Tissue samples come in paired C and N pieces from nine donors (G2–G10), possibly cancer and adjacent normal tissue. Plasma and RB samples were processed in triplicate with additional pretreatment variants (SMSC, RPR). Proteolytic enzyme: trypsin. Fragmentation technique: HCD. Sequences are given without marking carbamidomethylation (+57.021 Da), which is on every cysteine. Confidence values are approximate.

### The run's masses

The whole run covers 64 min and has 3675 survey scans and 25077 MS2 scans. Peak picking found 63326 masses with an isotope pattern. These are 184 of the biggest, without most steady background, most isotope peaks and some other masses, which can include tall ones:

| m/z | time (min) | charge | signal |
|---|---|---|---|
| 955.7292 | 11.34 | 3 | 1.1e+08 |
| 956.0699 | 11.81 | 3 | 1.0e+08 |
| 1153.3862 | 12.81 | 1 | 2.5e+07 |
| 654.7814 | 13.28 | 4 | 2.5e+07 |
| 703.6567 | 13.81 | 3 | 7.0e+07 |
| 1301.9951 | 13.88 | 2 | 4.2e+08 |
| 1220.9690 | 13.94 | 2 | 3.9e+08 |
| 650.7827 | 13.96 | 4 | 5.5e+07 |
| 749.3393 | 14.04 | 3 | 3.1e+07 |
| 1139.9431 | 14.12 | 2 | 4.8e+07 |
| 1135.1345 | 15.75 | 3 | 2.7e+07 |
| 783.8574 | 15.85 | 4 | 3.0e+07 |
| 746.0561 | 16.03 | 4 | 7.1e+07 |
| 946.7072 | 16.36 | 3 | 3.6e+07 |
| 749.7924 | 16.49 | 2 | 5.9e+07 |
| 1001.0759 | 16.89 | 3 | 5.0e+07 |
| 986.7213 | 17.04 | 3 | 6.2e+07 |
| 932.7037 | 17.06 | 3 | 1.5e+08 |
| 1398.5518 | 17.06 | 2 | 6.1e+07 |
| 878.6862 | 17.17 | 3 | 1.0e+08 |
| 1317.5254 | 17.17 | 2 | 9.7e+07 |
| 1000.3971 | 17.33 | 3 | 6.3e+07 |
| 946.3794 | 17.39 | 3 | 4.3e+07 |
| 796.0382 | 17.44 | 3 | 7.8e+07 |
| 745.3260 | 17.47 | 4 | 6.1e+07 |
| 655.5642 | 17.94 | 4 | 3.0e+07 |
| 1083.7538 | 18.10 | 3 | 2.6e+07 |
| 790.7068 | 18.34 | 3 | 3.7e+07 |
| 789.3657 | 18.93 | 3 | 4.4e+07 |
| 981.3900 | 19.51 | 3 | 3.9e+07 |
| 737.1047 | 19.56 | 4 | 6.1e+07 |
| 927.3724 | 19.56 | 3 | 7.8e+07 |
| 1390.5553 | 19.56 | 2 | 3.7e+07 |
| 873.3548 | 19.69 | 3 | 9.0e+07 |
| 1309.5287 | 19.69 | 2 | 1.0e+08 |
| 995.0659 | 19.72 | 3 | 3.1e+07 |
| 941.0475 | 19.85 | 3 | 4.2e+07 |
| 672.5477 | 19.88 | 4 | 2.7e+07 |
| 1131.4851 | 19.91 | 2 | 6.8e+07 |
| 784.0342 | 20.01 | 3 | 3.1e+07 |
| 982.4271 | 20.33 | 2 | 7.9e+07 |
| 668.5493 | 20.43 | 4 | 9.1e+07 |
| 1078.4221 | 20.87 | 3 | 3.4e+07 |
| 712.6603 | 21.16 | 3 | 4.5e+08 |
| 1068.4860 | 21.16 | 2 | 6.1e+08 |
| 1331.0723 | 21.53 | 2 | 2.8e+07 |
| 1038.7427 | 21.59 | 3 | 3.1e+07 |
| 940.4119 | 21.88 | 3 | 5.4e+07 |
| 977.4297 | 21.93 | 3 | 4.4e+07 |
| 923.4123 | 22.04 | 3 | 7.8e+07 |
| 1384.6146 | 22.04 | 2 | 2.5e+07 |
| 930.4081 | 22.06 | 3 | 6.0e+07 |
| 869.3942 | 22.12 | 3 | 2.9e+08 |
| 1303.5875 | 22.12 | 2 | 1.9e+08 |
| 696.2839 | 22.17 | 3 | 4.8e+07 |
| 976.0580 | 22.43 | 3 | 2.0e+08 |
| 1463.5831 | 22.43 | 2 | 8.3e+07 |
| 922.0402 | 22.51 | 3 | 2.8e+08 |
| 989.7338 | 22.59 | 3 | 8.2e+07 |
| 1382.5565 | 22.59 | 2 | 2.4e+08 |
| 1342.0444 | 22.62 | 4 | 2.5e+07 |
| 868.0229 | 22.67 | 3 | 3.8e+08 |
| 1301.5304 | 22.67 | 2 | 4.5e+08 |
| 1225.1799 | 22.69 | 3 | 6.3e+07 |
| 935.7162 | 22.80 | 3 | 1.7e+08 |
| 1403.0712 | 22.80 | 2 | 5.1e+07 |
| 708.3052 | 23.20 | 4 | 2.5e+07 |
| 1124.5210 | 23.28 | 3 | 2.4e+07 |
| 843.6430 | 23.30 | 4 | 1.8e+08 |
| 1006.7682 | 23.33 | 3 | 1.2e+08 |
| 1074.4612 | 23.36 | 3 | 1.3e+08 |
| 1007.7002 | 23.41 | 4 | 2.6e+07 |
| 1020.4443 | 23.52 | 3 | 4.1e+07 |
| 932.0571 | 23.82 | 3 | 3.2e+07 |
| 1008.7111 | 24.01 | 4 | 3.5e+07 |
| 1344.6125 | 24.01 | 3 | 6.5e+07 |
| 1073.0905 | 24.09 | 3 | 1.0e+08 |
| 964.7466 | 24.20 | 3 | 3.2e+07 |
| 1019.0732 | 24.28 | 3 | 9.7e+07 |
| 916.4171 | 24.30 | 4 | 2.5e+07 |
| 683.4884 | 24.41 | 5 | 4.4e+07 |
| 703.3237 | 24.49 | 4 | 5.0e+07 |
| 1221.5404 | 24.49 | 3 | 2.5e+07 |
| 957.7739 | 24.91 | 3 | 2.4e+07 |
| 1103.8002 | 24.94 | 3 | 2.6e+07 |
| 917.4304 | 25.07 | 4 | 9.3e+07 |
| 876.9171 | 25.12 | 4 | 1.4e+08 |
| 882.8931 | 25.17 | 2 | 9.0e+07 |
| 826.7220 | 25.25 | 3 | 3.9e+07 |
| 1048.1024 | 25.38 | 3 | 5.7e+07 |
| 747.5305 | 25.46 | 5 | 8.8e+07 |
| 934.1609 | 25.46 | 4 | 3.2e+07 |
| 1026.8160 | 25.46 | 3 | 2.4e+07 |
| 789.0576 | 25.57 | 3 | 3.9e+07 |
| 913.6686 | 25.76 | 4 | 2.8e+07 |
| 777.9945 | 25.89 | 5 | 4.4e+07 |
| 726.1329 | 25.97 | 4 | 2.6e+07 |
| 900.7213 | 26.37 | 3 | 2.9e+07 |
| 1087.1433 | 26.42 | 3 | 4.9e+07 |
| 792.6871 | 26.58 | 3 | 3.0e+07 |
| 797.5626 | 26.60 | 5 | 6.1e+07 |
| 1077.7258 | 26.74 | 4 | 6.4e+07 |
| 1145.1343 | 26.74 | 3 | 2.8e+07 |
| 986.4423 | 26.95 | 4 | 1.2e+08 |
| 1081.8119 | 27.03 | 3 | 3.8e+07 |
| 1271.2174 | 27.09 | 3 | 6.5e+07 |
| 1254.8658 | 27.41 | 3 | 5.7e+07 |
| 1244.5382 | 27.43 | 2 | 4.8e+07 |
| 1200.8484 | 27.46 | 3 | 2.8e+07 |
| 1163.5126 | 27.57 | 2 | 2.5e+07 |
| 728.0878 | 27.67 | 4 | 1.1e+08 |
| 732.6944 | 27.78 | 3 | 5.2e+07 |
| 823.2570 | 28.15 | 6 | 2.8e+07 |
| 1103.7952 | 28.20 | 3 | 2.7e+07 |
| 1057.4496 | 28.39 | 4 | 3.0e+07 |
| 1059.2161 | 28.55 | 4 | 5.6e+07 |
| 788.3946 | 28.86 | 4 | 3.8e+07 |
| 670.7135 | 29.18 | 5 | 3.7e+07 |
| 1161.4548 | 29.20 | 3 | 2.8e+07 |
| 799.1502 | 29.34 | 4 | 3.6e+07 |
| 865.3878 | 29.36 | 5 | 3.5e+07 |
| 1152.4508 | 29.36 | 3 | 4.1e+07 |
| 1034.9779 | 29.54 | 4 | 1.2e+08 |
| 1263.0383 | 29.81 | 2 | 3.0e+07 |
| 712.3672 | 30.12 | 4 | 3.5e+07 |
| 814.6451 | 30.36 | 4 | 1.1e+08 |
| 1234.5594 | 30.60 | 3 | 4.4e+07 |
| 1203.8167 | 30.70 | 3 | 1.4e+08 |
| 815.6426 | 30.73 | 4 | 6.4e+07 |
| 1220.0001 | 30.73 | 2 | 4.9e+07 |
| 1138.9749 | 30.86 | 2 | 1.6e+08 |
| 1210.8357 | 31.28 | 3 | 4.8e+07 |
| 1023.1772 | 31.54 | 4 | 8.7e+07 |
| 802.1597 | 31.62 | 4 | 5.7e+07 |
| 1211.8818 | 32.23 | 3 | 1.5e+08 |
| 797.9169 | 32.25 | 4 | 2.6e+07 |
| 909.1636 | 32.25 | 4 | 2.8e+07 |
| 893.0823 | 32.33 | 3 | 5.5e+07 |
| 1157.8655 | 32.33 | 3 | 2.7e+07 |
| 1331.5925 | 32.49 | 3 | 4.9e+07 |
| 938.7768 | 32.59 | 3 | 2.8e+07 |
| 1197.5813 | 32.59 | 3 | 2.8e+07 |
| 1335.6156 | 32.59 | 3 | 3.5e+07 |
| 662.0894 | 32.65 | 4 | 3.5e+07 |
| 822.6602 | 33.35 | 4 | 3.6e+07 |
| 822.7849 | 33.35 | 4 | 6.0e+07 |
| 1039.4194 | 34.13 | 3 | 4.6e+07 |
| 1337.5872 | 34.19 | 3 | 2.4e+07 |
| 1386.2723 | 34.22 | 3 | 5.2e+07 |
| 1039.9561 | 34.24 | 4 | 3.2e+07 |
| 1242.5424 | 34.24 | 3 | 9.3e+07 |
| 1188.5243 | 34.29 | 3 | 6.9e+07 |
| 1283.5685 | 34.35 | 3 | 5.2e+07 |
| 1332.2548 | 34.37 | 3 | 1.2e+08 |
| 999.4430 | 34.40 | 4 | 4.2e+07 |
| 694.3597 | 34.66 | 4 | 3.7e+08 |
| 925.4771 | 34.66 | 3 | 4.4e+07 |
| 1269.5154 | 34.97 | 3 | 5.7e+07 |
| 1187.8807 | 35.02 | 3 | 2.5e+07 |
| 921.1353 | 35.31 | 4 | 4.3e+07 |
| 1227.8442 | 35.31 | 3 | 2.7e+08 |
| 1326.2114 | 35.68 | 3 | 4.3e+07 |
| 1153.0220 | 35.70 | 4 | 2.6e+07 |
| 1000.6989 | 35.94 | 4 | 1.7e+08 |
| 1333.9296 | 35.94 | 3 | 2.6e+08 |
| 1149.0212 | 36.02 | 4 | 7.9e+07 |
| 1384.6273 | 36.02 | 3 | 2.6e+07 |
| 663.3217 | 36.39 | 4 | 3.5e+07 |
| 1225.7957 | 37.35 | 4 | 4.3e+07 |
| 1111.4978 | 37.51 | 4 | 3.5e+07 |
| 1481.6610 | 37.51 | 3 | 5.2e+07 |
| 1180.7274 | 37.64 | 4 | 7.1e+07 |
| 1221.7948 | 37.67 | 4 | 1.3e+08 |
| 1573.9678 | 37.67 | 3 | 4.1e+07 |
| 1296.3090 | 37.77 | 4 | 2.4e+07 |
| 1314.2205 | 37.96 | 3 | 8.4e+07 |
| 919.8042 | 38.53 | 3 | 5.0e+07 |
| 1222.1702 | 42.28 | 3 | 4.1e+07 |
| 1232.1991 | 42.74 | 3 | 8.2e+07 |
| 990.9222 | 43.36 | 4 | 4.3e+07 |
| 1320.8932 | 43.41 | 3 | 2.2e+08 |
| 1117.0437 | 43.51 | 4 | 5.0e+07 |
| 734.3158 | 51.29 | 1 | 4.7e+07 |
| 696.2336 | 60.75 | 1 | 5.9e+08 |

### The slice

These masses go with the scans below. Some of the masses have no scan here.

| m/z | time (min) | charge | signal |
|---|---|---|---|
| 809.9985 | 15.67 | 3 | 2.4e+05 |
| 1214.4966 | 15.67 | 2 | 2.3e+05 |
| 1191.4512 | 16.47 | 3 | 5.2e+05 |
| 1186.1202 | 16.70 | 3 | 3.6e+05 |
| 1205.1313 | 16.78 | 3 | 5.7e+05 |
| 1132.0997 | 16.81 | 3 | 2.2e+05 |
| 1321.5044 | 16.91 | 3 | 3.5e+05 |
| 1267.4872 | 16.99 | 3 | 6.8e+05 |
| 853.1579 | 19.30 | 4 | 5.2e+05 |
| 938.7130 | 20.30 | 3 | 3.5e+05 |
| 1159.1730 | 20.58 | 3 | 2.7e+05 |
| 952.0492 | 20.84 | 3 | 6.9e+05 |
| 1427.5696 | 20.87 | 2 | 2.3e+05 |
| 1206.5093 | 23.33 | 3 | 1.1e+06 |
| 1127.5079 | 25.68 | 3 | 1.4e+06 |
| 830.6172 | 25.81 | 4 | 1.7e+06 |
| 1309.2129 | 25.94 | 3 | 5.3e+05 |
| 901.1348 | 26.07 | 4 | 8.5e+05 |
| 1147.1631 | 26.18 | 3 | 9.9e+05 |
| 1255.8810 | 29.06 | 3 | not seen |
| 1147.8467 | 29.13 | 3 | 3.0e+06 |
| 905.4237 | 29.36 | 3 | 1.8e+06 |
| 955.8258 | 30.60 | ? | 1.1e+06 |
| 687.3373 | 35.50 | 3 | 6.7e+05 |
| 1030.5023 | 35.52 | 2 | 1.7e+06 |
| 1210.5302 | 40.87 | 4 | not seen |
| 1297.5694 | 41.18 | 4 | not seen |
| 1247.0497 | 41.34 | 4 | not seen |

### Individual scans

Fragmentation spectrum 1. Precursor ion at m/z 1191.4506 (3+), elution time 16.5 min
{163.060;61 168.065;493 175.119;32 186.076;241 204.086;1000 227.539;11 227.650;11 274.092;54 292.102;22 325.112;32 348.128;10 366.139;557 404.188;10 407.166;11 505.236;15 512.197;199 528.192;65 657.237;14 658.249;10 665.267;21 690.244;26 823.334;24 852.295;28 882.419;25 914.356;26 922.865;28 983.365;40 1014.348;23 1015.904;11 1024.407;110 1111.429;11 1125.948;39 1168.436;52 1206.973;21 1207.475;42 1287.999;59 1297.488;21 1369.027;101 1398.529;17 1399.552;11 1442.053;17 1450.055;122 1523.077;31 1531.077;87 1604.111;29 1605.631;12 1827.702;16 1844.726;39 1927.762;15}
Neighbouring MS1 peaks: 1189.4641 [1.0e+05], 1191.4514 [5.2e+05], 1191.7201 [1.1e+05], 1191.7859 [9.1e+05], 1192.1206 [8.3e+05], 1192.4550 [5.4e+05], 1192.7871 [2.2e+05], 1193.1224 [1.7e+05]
First choice: FANNTEGQCGTCTNDR plus an N-glycan near 1728 Da; its composition is open
Probability correct: 90%
Explained peaks: {"HexNAc-2H2O oxonium": 168.07, "y1": 175.12, "HexNAc-H2O oxonium": 186.08, "HexNAc oxonium": 204.09, "HexHexNAc oxonium": 366.14, "y3": 404.19, "y4": 505.24, "HexHexNAcFuc oxonium": 512.20, "Hex2HexNAc oxonium": 528.19, "y5": 665.27, "y7": 823.33, "Y0(2+)": 922.87, "y8": 983.37, "Y1(2+)": 1024.41, "y9": 1111.43, "Y2(2+)": 1125.95, "y10": 1168.44, "Y3(2+)": 1206.97, "Y3(2+) iso1": 1207.48, "Y4(2+)": 1288.00, "y11": 1297.49, "Y5(2+)": 1369.03, "y12": 1398.53, "Y0": 1844.73}

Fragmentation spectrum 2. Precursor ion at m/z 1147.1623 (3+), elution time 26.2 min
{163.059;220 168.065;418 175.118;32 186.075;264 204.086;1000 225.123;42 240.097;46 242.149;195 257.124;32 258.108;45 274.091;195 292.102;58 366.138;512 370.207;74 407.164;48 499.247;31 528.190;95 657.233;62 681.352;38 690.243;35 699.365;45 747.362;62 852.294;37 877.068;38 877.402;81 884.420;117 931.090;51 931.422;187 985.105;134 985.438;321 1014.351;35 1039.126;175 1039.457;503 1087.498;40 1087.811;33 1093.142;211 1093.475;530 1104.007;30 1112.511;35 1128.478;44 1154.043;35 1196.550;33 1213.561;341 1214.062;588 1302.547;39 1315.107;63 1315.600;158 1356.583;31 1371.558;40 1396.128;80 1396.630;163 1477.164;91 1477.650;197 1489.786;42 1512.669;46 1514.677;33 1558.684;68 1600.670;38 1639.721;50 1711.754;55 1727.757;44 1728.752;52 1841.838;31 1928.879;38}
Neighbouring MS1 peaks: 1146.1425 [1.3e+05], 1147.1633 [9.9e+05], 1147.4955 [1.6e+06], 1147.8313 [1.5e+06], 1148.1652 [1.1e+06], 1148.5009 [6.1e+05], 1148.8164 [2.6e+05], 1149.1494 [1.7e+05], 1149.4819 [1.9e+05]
First choice: unidentified

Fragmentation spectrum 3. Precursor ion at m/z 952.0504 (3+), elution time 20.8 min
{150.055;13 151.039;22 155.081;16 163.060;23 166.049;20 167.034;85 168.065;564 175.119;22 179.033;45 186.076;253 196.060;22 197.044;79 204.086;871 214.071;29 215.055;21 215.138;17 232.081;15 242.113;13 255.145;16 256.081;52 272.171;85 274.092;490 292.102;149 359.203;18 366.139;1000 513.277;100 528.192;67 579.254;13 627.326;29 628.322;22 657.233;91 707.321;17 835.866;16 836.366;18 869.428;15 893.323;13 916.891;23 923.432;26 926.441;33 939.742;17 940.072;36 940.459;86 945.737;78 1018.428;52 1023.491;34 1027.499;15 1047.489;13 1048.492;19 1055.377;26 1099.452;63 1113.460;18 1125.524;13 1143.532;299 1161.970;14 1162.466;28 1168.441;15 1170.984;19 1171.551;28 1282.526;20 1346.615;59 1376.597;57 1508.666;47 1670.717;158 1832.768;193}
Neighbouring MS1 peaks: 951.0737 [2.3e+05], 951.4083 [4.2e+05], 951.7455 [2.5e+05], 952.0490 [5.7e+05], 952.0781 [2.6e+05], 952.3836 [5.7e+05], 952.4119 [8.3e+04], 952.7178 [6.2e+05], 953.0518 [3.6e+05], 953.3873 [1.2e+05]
First choice: TLFCN(+1913.68)ASK
Probability correct: 90%
Explained peaks: {"HexNAc-2H2O oxonium": 168.07, "HexNAc-H2O oxonium": 186.08, "HexNAc oxonium": 204.09, "b2": 215.14, "NeuAc-H2O oxonium": 274.09, "NeuAc oxonium": 292.10, "HexHexNAc oxonium": 366.14, "Hex2HexNAc oxonium": 528.19, "y5": 579.25, "HexHexNAcNeuAc oxonium": 657.23, "b6": 707.32, "Y4(2+)": 835.87, "Y4(2+) iso1": 836.37, "Y5(2+)": 916.89, "Y0": 940.46, "Y1": 1143.53, "Y2": 1346.62, "Y3": 1508.67, "Y4": 1670.72, "Y5": 1832.77}

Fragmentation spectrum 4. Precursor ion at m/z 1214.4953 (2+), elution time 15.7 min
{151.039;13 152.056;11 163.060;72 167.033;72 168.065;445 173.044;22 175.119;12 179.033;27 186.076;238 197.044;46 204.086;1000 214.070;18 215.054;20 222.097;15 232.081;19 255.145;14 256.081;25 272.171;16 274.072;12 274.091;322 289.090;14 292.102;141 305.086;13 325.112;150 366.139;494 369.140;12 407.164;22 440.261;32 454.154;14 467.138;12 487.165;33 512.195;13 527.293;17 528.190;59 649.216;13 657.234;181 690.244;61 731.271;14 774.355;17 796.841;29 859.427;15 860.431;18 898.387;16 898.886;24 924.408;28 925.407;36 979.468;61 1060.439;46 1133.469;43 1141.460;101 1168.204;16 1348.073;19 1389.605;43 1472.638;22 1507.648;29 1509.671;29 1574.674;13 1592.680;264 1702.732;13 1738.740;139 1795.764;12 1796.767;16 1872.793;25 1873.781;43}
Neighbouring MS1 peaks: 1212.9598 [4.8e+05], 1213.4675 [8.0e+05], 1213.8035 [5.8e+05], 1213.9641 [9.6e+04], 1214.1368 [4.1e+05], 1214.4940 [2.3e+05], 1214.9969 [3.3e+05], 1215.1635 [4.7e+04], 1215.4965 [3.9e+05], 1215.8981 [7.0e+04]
First choice: VESGENCSSPAPR with an N-glycan of about 1038 Da, composition not settled
Probability correct: 90%
Explained peaks: {"HexNAc-2H2O oxonium": 168.07, "y1": 175.12, "HexNAc-H2O oxonium": 186.08, "HexNAc oxonium": 204.09, "y2-NH3": 255.15, "y2": 272.17, "HexHexNAc oxonium": 366.14, "y4": 440.26, "HexHexNAcFuc oxonium": 512.20, "y5": 527.29, "Hex2HexNAc oxonium": 528.19, "y7": 774.36, "Y1(2+)": 796.84, "Y2(2+)": 898.39, "Y2(2+) iso1": 898.89, "Y4(2+)": 1060.44, "Y5(2+)": 1141.46, "Y0": 1389.61, "Y1": 1592.68, "Y1+Fuc": 1738.74, "Y2": 1795.76, "Y2 iso1": 1796.77}

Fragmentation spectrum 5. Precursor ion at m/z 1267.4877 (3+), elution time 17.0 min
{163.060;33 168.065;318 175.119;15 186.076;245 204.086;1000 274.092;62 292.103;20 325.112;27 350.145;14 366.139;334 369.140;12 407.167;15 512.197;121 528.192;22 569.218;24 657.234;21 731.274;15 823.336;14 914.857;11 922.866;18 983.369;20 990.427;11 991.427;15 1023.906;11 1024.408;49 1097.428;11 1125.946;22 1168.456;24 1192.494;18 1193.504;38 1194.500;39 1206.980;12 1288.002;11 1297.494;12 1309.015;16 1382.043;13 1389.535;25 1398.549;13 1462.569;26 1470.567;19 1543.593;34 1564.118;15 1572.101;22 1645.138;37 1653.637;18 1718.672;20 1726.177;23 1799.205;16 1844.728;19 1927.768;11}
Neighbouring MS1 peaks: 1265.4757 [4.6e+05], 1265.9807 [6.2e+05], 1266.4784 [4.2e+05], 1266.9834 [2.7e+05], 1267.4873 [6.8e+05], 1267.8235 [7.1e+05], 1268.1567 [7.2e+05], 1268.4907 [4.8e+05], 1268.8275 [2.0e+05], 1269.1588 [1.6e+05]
First choice: FANNTEGQCGTCTNDR with an N-glycan of about 1956 Da, composition not settled
Probability correct: 90%
Explained peaks: {"HexNAc-2H2O oxonium": 168.07, "y1": 175.12, "HexNAc-H2O oxonium": 186.08, "HexNAc oxonium": 204.09, "HexHexNAc oxonium": 366.14, "HexHexNAcFuc oxonium": 512.20, "Hex2HexNAc oxonium": 528.19, "y7": 823.34, "Y0(2+)": 922.87, "y8": 983.37, "Y1(2+)": 1024.41, "Y1+Fuc(2+)": 1097.43, "Y2(2+)": 1125.95, "y10": 1168.46, "Y3(2+)": 1206.98, "Y4(2+)": 1288.00, "y11": 1297.49, "y12": 1398.55, "Y0": 1844.73}

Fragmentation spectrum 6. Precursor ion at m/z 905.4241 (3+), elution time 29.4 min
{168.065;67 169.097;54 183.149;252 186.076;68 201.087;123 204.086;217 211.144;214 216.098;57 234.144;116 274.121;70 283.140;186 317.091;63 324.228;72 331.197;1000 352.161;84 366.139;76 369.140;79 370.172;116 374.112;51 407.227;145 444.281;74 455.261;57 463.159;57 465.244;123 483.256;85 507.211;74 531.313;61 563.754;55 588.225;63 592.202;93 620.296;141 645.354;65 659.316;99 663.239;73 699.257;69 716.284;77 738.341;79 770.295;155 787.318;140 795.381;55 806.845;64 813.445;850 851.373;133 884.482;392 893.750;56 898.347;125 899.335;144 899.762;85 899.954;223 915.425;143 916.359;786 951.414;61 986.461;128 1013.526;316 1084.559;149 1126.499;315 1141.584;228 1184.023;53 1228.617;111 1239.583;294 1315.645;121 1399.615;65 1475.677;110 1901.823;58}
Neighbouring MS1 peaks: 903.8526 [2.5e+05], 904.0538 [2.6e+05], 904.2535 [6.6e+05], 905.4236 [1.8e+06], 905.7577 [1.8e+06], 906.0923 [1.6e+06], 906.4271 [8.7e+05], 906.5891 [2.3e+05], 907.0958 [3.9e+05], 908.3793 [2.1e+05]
First choice: QGAESDQAEPIICSSGAEAPANSLPSK
Probability correct: 99%
Explained peaks: {"AP internal": 169.10, "PI-CO internal": 183.15, "AE internal": 201.09, "PI internal": 211.14, "SGA internal": 216.10, "y2": 234.14, "IC internal": 274.12, "PAN internal": 283.14, "PII internal": 324.23, "y3": 331.20, "b4-NH3": 369.14, "PANS internal": 370.17, "y8(2+)": 407.23, "y4": 444.28, "PANSL internal": 483.26, "y5": 531.31, "b6": 588.23, "y6": 645.35, "b7-NH3": 699.26, "b7": 716.28, "y15(2+)": 738.34, "b8-NH3": 770.30, "b8": 787.32, "y8": 813.45, "y9": 884.48, "b9-H2O": 898.35, "b9-NH3": 899.34, "y18(2+)": 899.95, "b9": 916.36, "y10": 1013.53, "y11": 1084.56, "b11": 1126.50, "y12": 1141.58, "y13": 1228.62, "b12": 1239.58, "y14": 1315.65, "b13": 1399.62, "y15": 1475.68, "b19": 1901.82}

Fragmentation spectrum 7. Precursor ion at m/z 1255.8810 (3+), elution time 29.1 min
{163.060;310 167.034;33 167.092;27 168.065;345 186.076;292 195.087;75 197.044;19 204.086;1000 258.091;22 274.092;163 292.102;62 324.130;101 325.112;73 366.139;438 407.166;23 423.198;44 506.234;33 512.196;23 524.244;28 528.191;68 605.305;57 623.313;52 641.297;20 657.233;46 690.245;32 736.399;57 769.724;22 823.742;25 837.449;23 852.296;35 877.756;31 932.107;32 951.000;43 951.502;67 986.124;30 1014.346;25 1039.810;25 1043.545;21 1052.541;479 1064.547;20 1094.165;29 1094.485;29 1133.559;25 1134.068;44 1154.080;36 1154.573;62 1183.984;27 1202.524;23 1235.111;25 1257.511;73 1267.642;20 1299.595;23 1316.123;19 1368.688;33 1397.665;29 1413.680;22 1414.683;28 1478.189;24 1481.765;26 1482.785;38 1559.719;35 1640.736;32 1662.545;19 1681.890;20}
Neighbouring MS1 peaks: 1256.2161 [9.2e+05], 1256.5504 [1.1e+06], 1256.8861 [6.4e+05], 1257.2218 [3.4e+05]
First choice: GHEVTVLTSSASTLVNASK carrying about 1865 Da of N-glycan of unsettled composition
Probability correct: 90%
Explained peaks: {"a2": 167.09, "HexNAc-2H2O oxonium": 168.07, "HexNAc-H2O oxonium": 186.08, "b2": 195.09, "HexNAc oxonium": 204.09, "b3": 324.13, "HexHexNAc oxonium": 366.14, "b4": 423.20, "b5-H2O": 506.23, "b5": 524.24, "Hex2HexNAc oxonium": 528.19, "b6-H2O": 605.31, "b6": 623.31, "b7": 736.40, "Y2(3+)": 769.72, "Y3(3+)": 823.74, "b8": 837.45, "Y4(3+)": 877.76, "Y0(2+)": 951.00, "Y0(2+) iso1": 951.50, "Y1(2+)": 1052.54, "y11": 1064.55, "Y2(2+)": 1154.08, "Y2(2+) iso1": 1154.57, "Y3(2+)": 1235.11, "Y4(2+)": 1316.12, "b15": 1482.79}

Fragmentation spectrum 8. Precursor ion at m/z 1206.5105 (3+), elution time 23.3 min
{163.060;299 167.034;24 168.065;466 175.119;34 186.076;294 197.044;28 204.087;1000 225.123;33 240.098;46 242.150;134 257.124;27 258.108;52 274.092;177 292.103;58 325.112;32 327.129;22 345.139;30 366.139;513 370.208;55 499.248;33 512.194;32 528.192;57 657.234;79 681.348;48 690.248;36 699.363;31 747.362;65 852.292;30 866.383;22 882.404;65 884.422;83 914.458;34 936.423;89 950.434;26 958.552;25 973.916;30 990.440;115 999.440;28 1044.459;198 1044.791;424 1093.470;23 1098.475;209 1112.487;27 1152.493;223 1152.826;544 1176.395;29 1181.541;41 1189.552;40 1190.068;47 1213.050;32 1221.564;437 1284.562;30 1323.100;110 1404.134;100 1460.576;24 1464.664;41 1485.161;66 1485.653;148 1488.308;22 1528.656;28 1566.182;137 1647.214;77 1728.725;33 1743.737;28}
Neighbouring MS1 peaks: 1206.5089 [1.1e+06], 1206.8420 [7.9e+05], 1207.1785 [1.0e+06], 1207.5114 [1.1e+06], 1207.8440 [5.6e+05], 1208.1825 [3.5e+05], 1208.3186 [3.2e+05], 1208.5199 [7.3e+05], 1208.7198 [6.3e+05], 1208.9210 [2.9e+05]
First choice: IQQESLGSAPLM(+15.99)GDDHPNASR plus an N-glycan near 1378 Da; its composition is open
Probability correct: 90%
Explained peaks: {"HexNAc-2H2O oxonium": 168.07, "y1": 175.12, "HexNAc-H2O oxonium": 186.08, "HexNAc oxonium": 204.09, "b2-NH3": 225.12, "QE-H2O internal": 240.10, "b2": 242.15, "QQ internal": 257.12, "QE internal": 258.11, "QES-H2O internal": 327.13, "QES internal": 345.14, "HexHexNAc oxonium": 366.14, "b3": 370.21, "b4": 499.25, "Hex2HexNAc oxonium": 528.19, "y6": 681.35, "b6": 699.36, "Y2(3+)": 882.40, "b9": 914.46, "Y3(3+)": 936.42, "y19-H2O(2+)": 990.44, "y19(2+)": 999.44, "Y5(3+)": 1044.46, "Y5(3+) iso1": 1044.79, "Y1(2+)": 1221.56, "Y2(2+)": 1323.10, "Y3(2+)": 1404.13, "Y4(2+)": 1485.16, "Y4(2+) iso1": 1485.65, "Y5(2+)": 1566.18}

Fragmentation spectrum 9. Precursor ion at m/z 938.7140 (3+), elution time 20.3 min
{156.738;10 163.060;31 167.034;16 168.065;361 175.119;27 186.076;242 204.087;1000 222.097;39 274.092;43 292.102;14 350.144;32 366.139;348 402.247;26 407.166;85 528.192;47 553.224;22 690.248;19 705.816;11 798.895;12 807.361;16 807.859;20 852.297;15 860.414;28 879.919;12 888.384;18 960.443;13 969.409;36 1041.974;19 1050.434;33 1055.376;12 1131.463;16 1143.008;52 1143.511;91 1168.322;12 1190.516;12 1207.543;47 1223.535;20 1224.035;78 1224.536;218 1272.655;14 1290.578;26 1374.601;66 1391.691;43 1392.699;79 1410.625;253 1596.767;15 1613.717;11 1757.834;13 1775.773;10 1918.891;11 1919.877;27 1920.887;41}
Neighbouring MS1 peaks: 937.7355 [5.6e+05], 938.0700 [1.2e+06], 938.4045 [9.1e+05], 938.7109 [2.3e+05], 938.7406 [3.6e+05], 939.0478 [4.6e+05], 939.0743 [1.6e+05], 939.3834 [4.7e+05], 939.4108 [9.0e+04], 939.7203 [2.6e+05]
First choice: NNSNNFDLNR with an N-glycan of about 1607 Da, composition not settled
Probability correct: 90%
Explained peaks: {"HexNAc-2H2O oxonium": 168.07, "y1": 175.12, "HexNAc-H2O oxonium": 186.08, "HexNAc oxonium": 204.09, "HexHexNAc oxonium": 366.14, "y3": 402.25, "Hex2HexNAc oxonium": 528.19, "Y1(2+)": 705.82, "Y2(2+)": 807.36, "Y2(2+) iso1": 807.86, "Y3(2+)": 888.38, "Y4(2+)": 969.41, "Y5(2+)": 1050.43, "Y0": 1207.54, "Y1": 1410.63, "Y2": 1613.72, "Y3": 1775.77}

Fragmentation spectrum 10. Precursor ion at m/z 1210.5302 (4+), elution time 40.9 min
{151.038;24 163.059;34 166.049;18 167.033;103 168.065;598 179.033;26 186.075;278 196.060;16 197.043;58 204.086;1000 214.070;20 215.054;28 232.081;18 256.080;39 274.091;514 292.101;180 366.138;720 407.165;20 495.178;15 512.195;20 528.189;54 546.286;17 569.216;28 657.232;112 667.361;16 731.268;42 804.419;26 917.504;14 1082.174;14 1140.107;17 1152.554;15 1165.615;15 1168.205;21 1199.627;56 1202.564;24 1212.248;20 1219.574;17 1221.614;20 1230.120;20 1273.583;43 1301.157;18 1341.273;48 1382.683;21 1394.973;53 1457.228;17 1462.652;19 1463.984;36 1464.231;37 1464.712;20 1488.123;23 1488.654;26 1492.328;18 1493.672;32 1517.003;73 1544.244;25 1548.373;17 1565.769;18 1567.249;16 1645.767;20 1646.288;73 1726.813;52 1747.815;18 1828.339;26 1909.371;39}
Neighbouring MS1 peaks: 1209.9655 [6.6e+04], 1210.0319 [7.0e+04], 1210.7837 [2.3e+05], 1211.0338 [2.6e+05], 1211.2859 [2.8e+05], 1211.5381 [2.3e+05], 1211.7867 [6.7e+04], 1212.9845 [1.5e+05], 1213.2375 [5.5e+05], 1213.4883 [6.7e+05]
First choice: LGSFEGLVN(+2641.93)LTFIHLQHNR at M+2
Probability correct: 90%
Explained peaks: {"HexNAc-2H2O oxonium": 168.07, "HexNAc-H2O oxonium": 186.08, "HexNAc oxonium": 204.09, "NeuAc-H2O oxonium": 274.09, "NeuAc oxonium": 292.10, "HexHexNAc oxonium": 366.14, "HexHexNAcFuc oxonium": 512.20, "Hex2HexNAc oxonium": 528.19, "HexHexNAcNeuAc oxonium": 657.23, "y5": 667.36, "y6": 804.42, "y7": 917.50, "y9": 1165.62, "Y1(2+)": 1199.63, "Y2(2+)": 1301.16, "Y5(2+)": 1544.24}

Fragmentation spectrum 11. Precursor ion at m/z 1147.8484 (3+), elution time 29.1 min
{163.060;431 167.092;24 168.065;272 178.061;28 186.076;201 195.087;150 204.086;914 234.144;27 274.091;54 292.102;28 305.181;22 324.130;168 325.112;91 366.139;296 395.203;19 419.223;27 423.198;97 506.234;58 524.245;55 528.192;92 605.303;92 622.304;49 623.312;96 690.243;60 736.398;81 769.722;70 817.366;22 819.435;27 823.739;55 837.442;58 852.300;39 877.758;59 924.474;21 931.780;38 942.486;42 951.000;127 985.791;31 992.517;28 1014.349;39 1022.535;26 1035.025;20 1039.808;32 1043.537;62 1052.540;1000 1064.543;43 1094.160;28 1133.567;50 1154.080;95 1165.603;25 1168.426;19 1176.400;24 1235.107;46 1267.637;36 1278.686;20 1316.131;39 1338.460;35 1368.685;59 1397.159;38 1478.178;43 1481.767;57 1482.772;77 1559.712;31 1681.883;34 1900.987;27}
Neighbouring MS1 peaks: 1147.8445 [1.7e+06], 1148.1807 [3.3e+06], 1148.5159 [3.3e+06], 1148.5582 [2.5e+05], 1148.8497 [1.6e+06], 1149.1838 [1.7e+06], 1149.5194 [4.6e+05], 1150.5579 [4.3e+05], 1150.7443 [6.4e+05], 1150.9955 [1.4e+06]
First choice: GHEVTVLTSSASTLVNASK, glycosylated (about 1541 Da of glycan, composition uncertain)
Probability correct: 90%
Explained peaks: {"a2": 167.09, "HexNAc-2H2O oxonium": 168.07, "HexNAc-H2O oxonium": 186.08, "b2": 195.09, "HexNAc oxonium": 204.09, "y2": 234.14, "y3": 305.18, "b3": 324.13, "HexHexNAc oxonium": 366.14, "a4": 395.20, "y4": 419.22, "b4": 423.20, "b5-H2O": 506.23, "b5": 524.25, "Hex2HexNAc oxonium": 528.19, "b6-H2O": 605.30, "b6": 623.31, "b7": 736.40, "Y2(3+)": 769.72, "b8-H2O": 819.44, "Y3(3+)": 823.74, "b8": 837.44, "Y4(3+)": 877.76, "b9": 924.47, "Y5(3+)": 931.78, "Y0(2+)": 951.00, "Y1(2+)": 1052.54, "Y2(2+)": 1154.08, "y12": 1165.60, "Y3(2+)": 1235.11, "y13": 1278.69, "Y4(2+)": 1316.13, "Y5(2+)": 1397.16, "b15": 1482.77, "Y0": 1900.99}

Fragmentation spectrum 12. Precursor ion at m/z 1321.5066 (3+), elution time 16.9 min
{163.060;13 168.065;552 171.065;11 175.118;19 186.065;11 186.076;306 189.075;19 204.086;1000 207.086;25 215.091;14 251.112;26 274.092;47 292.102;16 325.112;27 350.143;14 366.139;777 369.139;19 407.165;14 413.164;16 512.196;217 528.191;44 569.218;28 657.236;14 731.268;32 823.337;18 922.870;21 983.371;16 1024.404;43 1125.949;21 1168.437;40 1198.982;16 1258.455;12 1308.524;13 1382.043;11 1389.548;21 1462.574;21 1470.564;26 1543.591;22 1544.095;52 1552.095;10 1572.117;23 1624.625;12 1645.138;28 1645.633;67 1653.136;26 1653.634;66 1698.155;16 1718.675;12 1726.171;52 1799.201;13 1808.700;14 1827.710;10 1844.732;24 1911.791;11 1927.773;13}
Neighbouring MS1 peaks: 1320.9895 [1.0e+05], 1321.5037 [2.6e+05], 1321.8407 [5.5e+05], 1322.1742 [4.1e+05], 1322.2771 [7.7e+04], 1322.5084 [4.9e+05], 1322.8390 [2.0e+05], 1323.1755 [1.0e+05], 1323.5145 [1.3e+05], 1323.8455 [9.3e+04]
First choice: FANNTEGQCGTCTNDR carrying about 2118 Da of N-glycan of unsettled composition
Probability correct: 90%
Explained peaks: {"HexNAc-2H2O oxonium": 168.07, "y1": 175.12, "HexNAc-H2O oxonium": 186.08, "HexNAc oxonium": 204.09, "HexHexNAc oxonium": 366.14, "HexHexNAcFuc oxonium": 512.20, "Hex2HexNAc oxonium": 528.19, "y7": 823.34, "Y0(2+)": 922.87, "y8": 983.37, "Y1(2+)": 1024.40, "Y2(2+)": 1125.95, "y10": 1168.44, "Y2+Fuc(2+)": 1198.98, "Y0": 1844.73}

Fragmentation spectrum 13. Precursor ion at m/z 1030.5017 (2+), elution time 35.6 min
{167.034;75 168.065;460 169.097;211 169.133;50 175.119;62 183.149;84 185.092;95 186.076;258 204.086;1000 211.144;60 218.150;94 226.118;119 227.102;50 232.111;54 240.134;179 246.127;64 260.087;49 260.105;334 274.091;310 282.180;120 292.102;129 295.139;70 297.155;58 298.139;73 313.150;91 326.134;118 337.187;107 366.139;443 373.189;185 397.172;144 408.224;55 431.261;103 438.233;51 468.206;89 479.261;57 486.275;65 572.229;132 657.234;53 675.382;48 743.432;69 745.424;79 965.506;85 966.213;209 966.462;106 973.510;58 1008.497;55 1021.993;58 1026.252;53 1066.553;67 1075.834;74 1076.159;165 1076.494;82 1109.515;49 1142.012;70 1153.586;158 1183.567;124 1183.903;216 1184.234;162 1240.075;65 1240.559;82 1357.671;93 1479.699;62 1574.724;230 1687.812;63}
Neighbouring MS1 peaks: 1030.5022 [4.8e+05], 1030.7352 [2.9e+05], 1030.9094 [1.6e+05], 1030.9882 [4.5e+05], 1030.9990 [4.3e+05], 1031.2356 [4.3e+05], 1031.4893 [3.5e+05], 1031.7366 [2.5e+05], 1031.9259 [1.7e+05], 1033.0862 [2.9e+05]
First choice: VCLIGCGFSTGYGSAVNVAK
Probability correct: 99%
Explained peaks: {"y2": 218.15, "a2": 232.11, "b2": 260.11, "b3": 373.19, "y4": 431.26, "b4": 486.28, "y8": 745.42, "y10": 965.51, "prec-NH3(2+)": 1021.99, "y11": 1066.55, "y12": 1153.59, "y14": 1357.67, "y16": 1574.72, "y17": 1687.81}

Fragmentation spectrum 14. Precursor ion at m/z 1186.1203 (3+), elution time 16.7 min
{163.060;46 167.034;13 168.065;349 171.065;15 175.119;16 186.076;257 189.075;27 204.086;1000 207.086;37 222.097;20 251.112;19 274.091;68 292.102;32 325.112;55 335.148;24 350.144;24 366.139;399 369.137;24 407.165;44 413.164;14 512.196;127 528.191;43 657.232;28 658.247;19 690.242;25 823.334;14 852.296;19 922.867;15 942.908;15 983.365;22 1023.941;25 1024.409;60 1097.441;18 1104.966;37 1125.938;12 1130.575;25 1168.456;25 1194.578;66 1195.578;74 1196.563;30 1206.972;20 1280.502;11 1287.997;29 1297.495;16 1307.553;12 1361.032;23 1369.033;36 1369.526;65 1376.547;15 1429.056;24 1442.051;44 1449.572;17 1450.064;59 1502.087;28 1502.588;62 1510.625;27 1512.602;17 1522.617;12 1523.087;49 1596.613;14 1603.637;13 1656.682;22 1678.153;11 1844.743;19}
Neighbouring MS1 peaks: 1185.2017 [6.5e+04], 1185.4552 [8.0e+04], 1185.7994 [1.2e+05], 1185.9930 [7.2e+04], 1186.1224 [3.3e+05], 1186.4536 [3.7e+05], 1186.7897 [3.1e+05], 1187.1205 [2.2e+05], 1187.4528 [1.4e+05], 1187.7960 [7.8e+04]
First choice: FANNTEGQCGTCTNDR plus an N-glycan near 1712 Da; its composition is open
Probability correct: 90%
Explained peaks: {"HexNAc-2H2O oxonium": 168.07, "y1": 175.12, "HexNAc-H2O oxonium": 186.08, "HexNAc oxonium": 204.09, "HexHexNAc oxonium": 366.14, "HexHexNAcFuc oxonium": 512.20, "Hex2HexNAc oxonium": 528.19, "y7": 823.33, "Y0(2+)": 922.87, "y8": 983.37, "Y1(2+)": 1024.41, "Y1+Fuc(2+)": 1097.44, "Y2(2+)": 1125.94, "y10": 1168.46, "Y3(2+)": 1206.97, "Y4(2+)": 1288.00, "y11": 1297.50, "Y5(2+)": 1369.03, "Y5(2+) iso1": 1369.53, "y13": 1512.60, "Y0": 1844.74}

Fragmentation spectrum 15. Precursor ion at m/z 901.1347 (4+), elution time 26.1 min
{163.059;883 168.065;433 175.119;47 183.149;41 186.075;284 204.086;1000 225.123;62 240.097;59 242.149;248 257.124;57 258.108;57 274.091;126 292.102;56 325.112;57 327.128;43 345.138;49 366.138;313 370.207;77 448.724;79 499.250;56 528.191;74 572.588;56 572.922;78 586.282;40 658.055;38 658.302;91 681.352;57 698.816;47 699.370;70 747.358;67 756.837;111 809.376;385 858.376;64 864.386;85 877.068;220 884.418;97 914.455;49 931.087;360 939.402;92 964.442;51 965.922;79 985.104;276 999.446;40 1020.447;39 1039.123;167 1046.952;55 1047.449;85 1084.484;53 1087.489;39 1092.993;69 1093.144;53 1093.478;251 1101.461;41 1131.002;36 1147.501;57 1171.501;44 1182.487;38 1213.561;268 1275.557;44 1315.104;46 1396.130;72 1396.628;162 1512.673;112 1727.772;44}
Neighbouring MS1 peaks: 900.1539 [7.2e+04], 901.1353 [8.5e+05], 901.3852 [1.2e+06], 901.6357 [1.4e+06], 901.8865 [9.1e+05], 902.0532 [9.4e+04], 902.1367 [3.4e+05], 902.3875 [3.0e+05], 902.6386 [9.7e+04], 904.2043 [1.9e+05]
First choice: no reliable match

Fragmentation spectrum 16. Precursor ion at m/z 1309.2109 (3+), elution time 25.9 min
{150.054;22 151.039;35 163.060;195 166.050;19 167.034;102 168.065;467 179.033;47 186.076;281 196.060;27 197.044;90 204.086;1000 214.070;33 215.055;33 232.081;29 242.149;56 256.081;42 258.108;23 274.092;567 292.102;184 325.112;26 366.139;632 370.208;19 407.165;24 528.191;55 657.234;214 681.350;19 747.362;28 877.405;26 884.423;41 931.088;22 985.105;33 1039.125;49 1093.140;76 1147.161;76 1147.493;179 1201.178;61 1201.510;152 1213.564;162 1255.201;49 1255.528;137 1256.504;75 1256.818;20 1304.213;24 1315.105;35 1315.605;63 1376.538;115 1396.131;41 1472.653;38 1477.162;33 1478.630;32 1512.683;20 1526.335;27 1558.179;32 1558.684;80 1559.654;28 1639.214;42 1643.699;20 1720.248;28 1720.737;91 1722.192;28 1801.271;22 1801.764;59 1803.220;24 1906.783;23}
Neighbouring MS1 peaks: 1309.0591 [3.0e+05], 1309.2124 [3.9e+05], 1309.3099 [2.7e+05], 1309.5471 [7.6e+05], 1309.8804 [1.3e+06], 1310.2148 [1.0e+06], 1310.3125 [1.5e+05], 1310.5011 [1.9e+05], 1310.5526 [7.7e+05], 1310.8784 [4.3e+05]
First choice: no reliable match

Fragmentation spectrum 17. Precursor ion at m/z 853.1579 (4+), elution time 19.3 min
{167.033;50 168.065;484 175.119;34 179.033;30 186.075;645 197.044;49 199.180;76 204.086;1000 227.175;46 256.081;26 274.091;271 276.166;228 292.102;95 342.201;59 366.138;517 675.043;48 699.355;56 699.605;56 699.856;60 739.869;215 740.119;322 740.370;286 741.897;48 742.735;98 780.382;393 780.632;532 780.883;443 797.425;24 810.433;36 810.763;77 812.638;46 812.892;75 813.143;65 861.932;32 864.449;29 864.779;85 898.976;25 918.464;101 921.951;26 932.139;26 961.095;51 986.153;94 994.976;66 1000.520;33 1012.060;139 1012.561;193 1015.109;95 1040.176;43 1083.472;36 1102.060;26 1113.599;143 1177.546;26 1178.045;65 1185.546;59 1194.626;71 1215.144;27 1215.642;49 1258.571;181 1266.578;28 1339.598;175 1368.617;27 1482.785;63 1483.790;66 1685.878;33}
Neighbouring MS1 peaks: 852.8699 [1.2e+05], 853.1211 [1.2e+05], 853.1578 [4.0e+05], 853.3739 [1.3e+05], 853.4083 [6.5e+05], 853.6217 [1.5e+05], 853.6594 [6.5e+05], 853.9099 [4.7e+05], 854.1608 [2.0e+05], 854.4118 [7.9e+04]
First choice: unassigned

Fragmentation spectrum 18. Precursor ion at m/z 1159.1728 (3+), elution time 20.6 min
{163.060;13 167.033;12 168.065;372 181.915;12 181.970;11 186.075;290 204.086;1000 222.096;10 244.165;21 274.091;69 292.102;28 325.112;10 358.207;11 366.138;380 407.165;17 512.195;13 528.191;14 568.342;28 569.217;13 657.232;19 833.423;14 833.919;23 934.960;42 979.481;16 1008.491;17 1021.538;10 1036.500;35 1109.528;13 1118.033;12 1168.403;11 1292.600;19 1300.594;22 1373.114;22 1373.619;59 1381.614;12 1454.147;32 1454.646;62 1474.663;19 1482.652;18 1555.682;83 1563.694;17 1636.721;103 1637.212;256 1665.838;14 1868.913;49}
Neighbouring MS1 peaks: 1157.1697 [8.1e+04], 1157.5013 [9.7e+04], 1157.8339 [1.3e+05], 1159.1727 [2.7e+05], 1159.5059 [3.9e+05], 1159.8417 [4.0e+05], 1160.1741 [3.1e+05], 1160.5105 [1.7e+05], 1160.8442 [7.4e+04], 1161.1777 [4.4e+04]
First choice: VTGLNCTTNHPINPK with an N-glycan of about 1810 Da, composition not settled
Probability correct: 90%
Explained peaks: {"HexNAc-2H2O oxonium": 168.07, "HexNAc-H2O oxonium": 186.08, "HexNAc oxonium": 204.09, "y2": 244.17, "y3": 358.21, "HexHexNAc oxonium": 366.14, "HexHexNAcFuc oxonium": 512.20, "Hex2HexNAc oxonium": 528.19, "y5": 568.34, "Y0(2+)": 833.42, "Y0(2+) iso1": 833.92, "Y1(2+)": 934.96, "y9": 1021.54, "Y2(2+)": 1036.50, "Y2+Fuc(2+)": 1109.53, "Y0": 1665.84, "Y1": 1868.91}

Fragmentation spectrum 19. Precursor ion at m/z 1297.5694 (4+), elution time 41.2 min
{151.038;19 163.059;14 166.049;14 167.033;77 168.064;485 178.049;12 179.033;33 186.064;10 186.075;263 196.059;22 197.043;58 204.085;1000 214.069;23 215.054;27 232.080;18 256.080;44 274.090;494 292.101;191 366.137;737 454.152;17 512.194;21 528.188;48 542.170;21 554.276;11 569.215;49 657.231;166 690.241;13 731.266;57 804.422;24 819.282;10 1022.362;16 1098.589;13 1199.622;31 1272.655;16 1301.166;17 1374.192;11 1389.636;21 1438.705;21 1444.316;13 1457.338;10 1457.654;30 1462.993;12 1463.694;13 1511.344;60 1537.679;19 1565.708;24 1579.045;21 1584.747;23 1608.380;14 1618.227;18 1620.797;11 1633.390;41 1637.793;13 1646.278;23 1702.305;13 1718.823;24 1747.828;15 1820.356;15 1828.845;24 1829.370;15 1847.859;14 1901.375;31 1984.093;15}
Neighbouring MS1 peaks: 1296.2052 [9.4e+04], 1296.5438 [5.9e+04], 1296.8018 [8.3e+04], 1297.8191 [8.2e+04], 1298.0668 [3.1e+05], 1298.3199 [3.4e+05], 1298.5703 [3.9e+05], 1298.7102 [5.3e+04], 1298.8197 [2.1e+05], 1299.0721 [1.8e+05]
First choice: not identified

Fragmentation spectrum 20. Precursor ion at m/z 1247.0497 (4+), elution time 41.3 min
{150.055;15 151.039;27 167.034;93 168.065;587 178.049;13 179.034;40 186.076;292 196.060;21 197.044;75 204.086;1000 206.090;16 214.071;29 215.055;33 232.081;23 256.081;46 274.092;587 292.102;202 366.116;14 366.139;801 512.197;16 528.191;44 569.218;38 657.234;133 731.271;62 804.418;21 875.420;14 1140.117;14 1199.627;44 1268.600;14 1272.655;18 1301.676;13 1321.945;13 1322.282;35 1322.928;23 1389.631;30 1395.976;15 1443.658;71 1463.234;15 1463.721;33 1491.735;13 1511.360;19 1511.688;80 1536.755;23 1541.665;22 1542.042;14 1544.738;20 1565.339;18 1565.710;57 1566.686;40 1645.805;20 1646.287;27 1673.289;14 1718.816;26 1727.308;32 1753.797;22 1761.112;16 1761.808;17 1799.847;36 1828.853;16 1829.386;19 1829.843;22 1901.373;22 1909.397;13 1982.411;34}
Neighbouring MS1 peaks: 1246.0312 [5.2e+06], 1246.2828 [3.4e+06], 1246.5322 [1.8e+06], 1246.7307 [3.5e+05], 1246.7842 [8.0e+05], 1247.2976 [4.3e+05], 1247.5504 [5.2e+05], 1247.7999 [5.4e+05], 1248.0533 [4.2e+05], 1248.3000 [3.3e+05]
First choice: no confident match

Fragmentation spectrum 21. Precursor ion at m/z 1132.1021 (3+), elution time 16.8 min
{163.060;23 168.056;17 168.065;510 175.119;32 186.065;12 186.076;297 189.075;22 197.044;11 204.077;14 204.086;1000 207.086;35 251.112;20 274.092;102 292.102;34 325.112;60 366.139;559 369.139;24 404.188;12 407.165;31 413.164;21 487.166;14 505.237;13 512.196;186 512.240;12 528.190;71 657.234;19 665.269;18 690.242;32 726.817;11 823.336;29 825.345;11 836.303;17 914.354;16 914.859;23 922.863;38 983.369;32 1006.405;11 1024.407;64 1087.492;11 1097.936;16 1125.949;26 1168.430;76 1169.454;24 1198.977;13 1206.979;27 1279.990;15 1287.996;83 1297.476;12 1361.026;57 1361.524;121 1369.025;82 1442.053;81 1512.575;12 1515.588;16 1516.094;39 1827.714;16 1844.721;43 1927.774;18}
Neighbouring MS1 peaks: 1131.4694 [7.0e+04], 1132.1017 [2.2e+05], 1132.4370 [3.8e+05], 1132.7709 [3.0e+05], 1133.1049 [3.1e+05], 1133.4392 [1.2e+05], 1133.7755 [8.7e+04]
First choice: FANNTEGQCGTCTNDR with an N-glycan of about 1550 Da, composition not settled
Probability correct: 90%
Explained peaks: {"HexNAc-2H2O oxonium": 168.07, "y1": 175.12, "HexNAc-H2O oxonium": 186.08, "HexNAc oxonium": 204.09, "HexHexNAc oxonium": 366.14, "y3": 404.19, "y4": 505.24, "HexHexNAcFuc oxonium": 512.20, "Hex2HexNAc oxonium": 528.19, "y5": 665.27, "y7": 823.34, "Y0(2+)": 922.86, "y8": 983.37, "Y1(2+)": 1024.41, "Y2(2+)": 1125.95, "y10": 1168.43, "Y2+Fuc(2+)": 1198.98, "Y3(2+)": 1206.98, "Y4(2+)": 1288.00, "y11": 1297.48, "Y5(2+)": 1369.03, "y13": 1512.58, "Y0": 1844.72}

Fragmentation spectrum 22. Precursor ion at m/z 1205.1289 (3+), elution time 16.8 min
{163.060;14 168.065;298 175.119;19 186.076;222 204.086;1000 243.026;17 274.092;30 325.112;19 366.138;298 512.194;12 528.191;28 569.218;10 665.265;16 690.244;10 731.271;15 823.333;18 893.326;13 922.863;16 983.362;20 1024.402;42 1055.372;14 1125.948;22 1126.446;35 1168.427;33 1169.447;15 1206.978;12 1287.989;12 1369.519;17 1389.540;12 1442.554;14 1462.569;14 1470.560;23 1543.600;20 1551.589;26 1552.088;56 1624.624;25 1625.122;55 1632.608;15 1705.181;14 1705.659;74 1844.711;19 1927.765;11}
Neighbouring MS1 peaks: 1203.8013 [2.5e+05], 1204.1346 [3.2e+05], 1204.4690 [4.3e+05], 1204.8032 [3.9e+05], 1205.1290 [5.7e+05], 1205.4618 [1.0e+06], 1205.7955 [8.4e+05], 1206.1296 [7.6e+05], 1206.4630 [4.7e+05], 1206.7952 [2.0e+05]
First choice: FAN(+1768.64)NTEGQCGTCTNDR
Probability correct: 90%
Explained peaks: {"HexNAc-2H2O oxonium": 168.07, "y1": 175.12, "HexNAc-H2O oxonium": 186.08, "HexNAc oxonium": 204.09, "HexHexNAc oxonium": 366.14, "HexHexNAcFuc oxonium": 512.19, "Hex2HexNAc oxonium": 528.19, "y5": 665.27, "y7": 823.33, "Y0(2+)": 922.86, "y8": 983.36, "Y1(2+)": 1024.40, "Y2(2+)": 1125.95, "Y2(2+) iso1": 1126.45, "Y3(2+)": 1206.98, "Y4(2+)": 1287.99, "Y0": 1844.71}

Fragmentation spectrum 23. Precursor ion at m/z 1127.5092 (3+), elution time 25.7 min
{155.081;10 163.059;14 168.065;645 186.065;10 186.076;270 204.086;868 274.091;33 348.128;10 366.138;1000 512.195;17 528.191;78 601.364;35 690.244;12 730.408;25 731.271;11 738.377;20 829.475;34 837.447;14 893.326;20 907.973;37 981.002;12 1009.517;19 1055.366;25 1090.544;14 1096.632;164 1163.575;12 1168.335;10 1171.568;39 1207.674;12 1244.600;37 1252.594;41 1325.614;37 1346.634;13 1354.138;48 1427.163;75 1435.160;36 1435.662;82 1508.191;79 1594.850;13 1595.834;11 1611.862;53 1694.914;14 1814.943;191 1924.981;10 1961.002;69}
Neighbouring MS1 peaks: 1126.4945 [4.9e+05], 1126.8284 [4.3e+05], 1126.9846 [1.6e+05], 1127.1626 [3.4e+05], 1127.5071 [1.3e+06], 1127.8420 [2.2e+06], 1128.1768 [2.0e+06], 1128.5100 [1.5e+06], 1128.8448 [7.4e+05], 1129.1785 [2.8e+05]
First choice: AN(+1768.64)TTQPGIVEGGQVLK
Probability correct: 90%
Explained peaks: {"PG internal": 155.08, "HexNAc-2H2O oxonium": 168.07, "HexNAc-H2O oxonium": 186.08, "HexNAc oxonium": 204.09, "HexHexNAc oxonium": 366.14, "HexHexNAcFuc oxonium": 512.20, "Hex2HexNAc oxonium": 528.19, "y6": 601.36, "y7": 730.41, "y8": 829.48, "Y1(2+)": 907.97, "Y1+Fuc(2+)": 981.00, "Y2(2+)": 1009.52, "Y3(2+)": 1090.54, "y11": 1096.63, "Y4(2+)": 1171.57, "y12-NH3": 1207.67, "Y5(2+)": 1252.59, "Y0": 1611.86, "Y1": 1814.94, "Y1+Fuc": 1961.00}

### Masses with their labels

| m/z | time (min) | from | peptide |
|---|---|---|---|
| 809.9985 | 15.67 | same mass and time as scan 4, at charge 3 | VESGENCSSPAPR carrying about 1038 Da of N-glycan of unsettled composition |
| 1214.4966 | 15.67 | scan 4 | VESGENCSSPAPR plus an N-glycan near 1038 Da; its composition is open |
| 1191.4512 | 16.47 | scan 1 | FANNTEGQCGTCTNDR, glycosylated (about 1728 Da of glycan, composition uncertain) |
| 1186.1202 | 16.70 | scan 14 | FANNTEGQCGTCTNDR plus an N-glycan near 1712 Da; its composition is open |
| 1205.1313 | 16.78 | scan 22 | FAN(+1768.64)NTEGQCGTCTNDR |
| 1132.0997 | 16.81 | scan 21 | FANNTEGQCGTCTNDR with an N-glycan of about 1550 Da, composition not settled |
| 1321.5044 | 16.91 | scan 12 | FANNTEGQCGTCTNDR carrying about 2118 Da of N-glycan of unsettled composition |
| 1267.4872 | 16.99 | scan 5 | FANNTEGQCGTCTNDR carrying about 1956 Da of N-glycan of unsettled composition |
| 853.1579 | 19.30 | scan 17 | no label |
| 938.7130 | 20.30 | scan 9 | NNSNNFDLNR with an N-glycan of about 1607 Da, composition not settled |
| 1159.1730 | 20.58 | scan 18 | VTGLNCTTNHPINPK plus an N-glycan near 1810 Da; its composition is open |
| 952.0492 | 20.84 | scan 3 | TLFCN(+1913.68)ASK |
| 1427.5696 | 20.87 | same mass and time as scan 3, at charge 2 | TLFCN(+1913.68)ASK |
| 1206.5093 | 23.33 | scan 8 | IQQESLGSAPLM(+15.99)GDDHPNASR carrying about 1378 Da of N-glycan of unsettled composition |
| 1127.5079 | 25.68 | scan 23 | AN(+1768.64)TTQPGIVEGGQVLK |
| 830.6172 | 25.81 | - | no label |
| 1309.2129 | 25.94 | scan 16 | no label |
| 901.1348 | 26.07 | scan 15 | no label |
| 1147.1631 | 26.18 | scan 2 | no label |
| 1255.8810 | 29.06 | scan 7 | GHEVTVLTSSASTLVNASK, glycosylated (about 1865 Da of glycan, composition uncertain) |
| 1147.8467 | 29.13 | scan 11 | GHEVTVLTSSASTLVNASK, glycosylated (about 1541 Da of glycan, composition uncertain) |
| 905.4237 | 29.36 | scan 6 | QGAESDQAEPIICSSGAEAPANSLPSK |
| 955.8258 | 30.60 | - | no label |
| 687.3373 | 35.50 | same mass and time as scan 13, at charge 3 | VCLIGCGFSTGYGSAVNVAK |
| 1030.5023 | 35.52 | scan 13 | VCLIGCGFSTGYGSAVNVAK |
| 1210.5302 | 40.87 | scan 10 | LGSFEGLVN(+2641.93)LTFIHLQHNR at M+2 |
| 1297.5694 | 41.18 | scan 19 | no label |
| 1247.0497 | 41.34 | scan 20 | no label |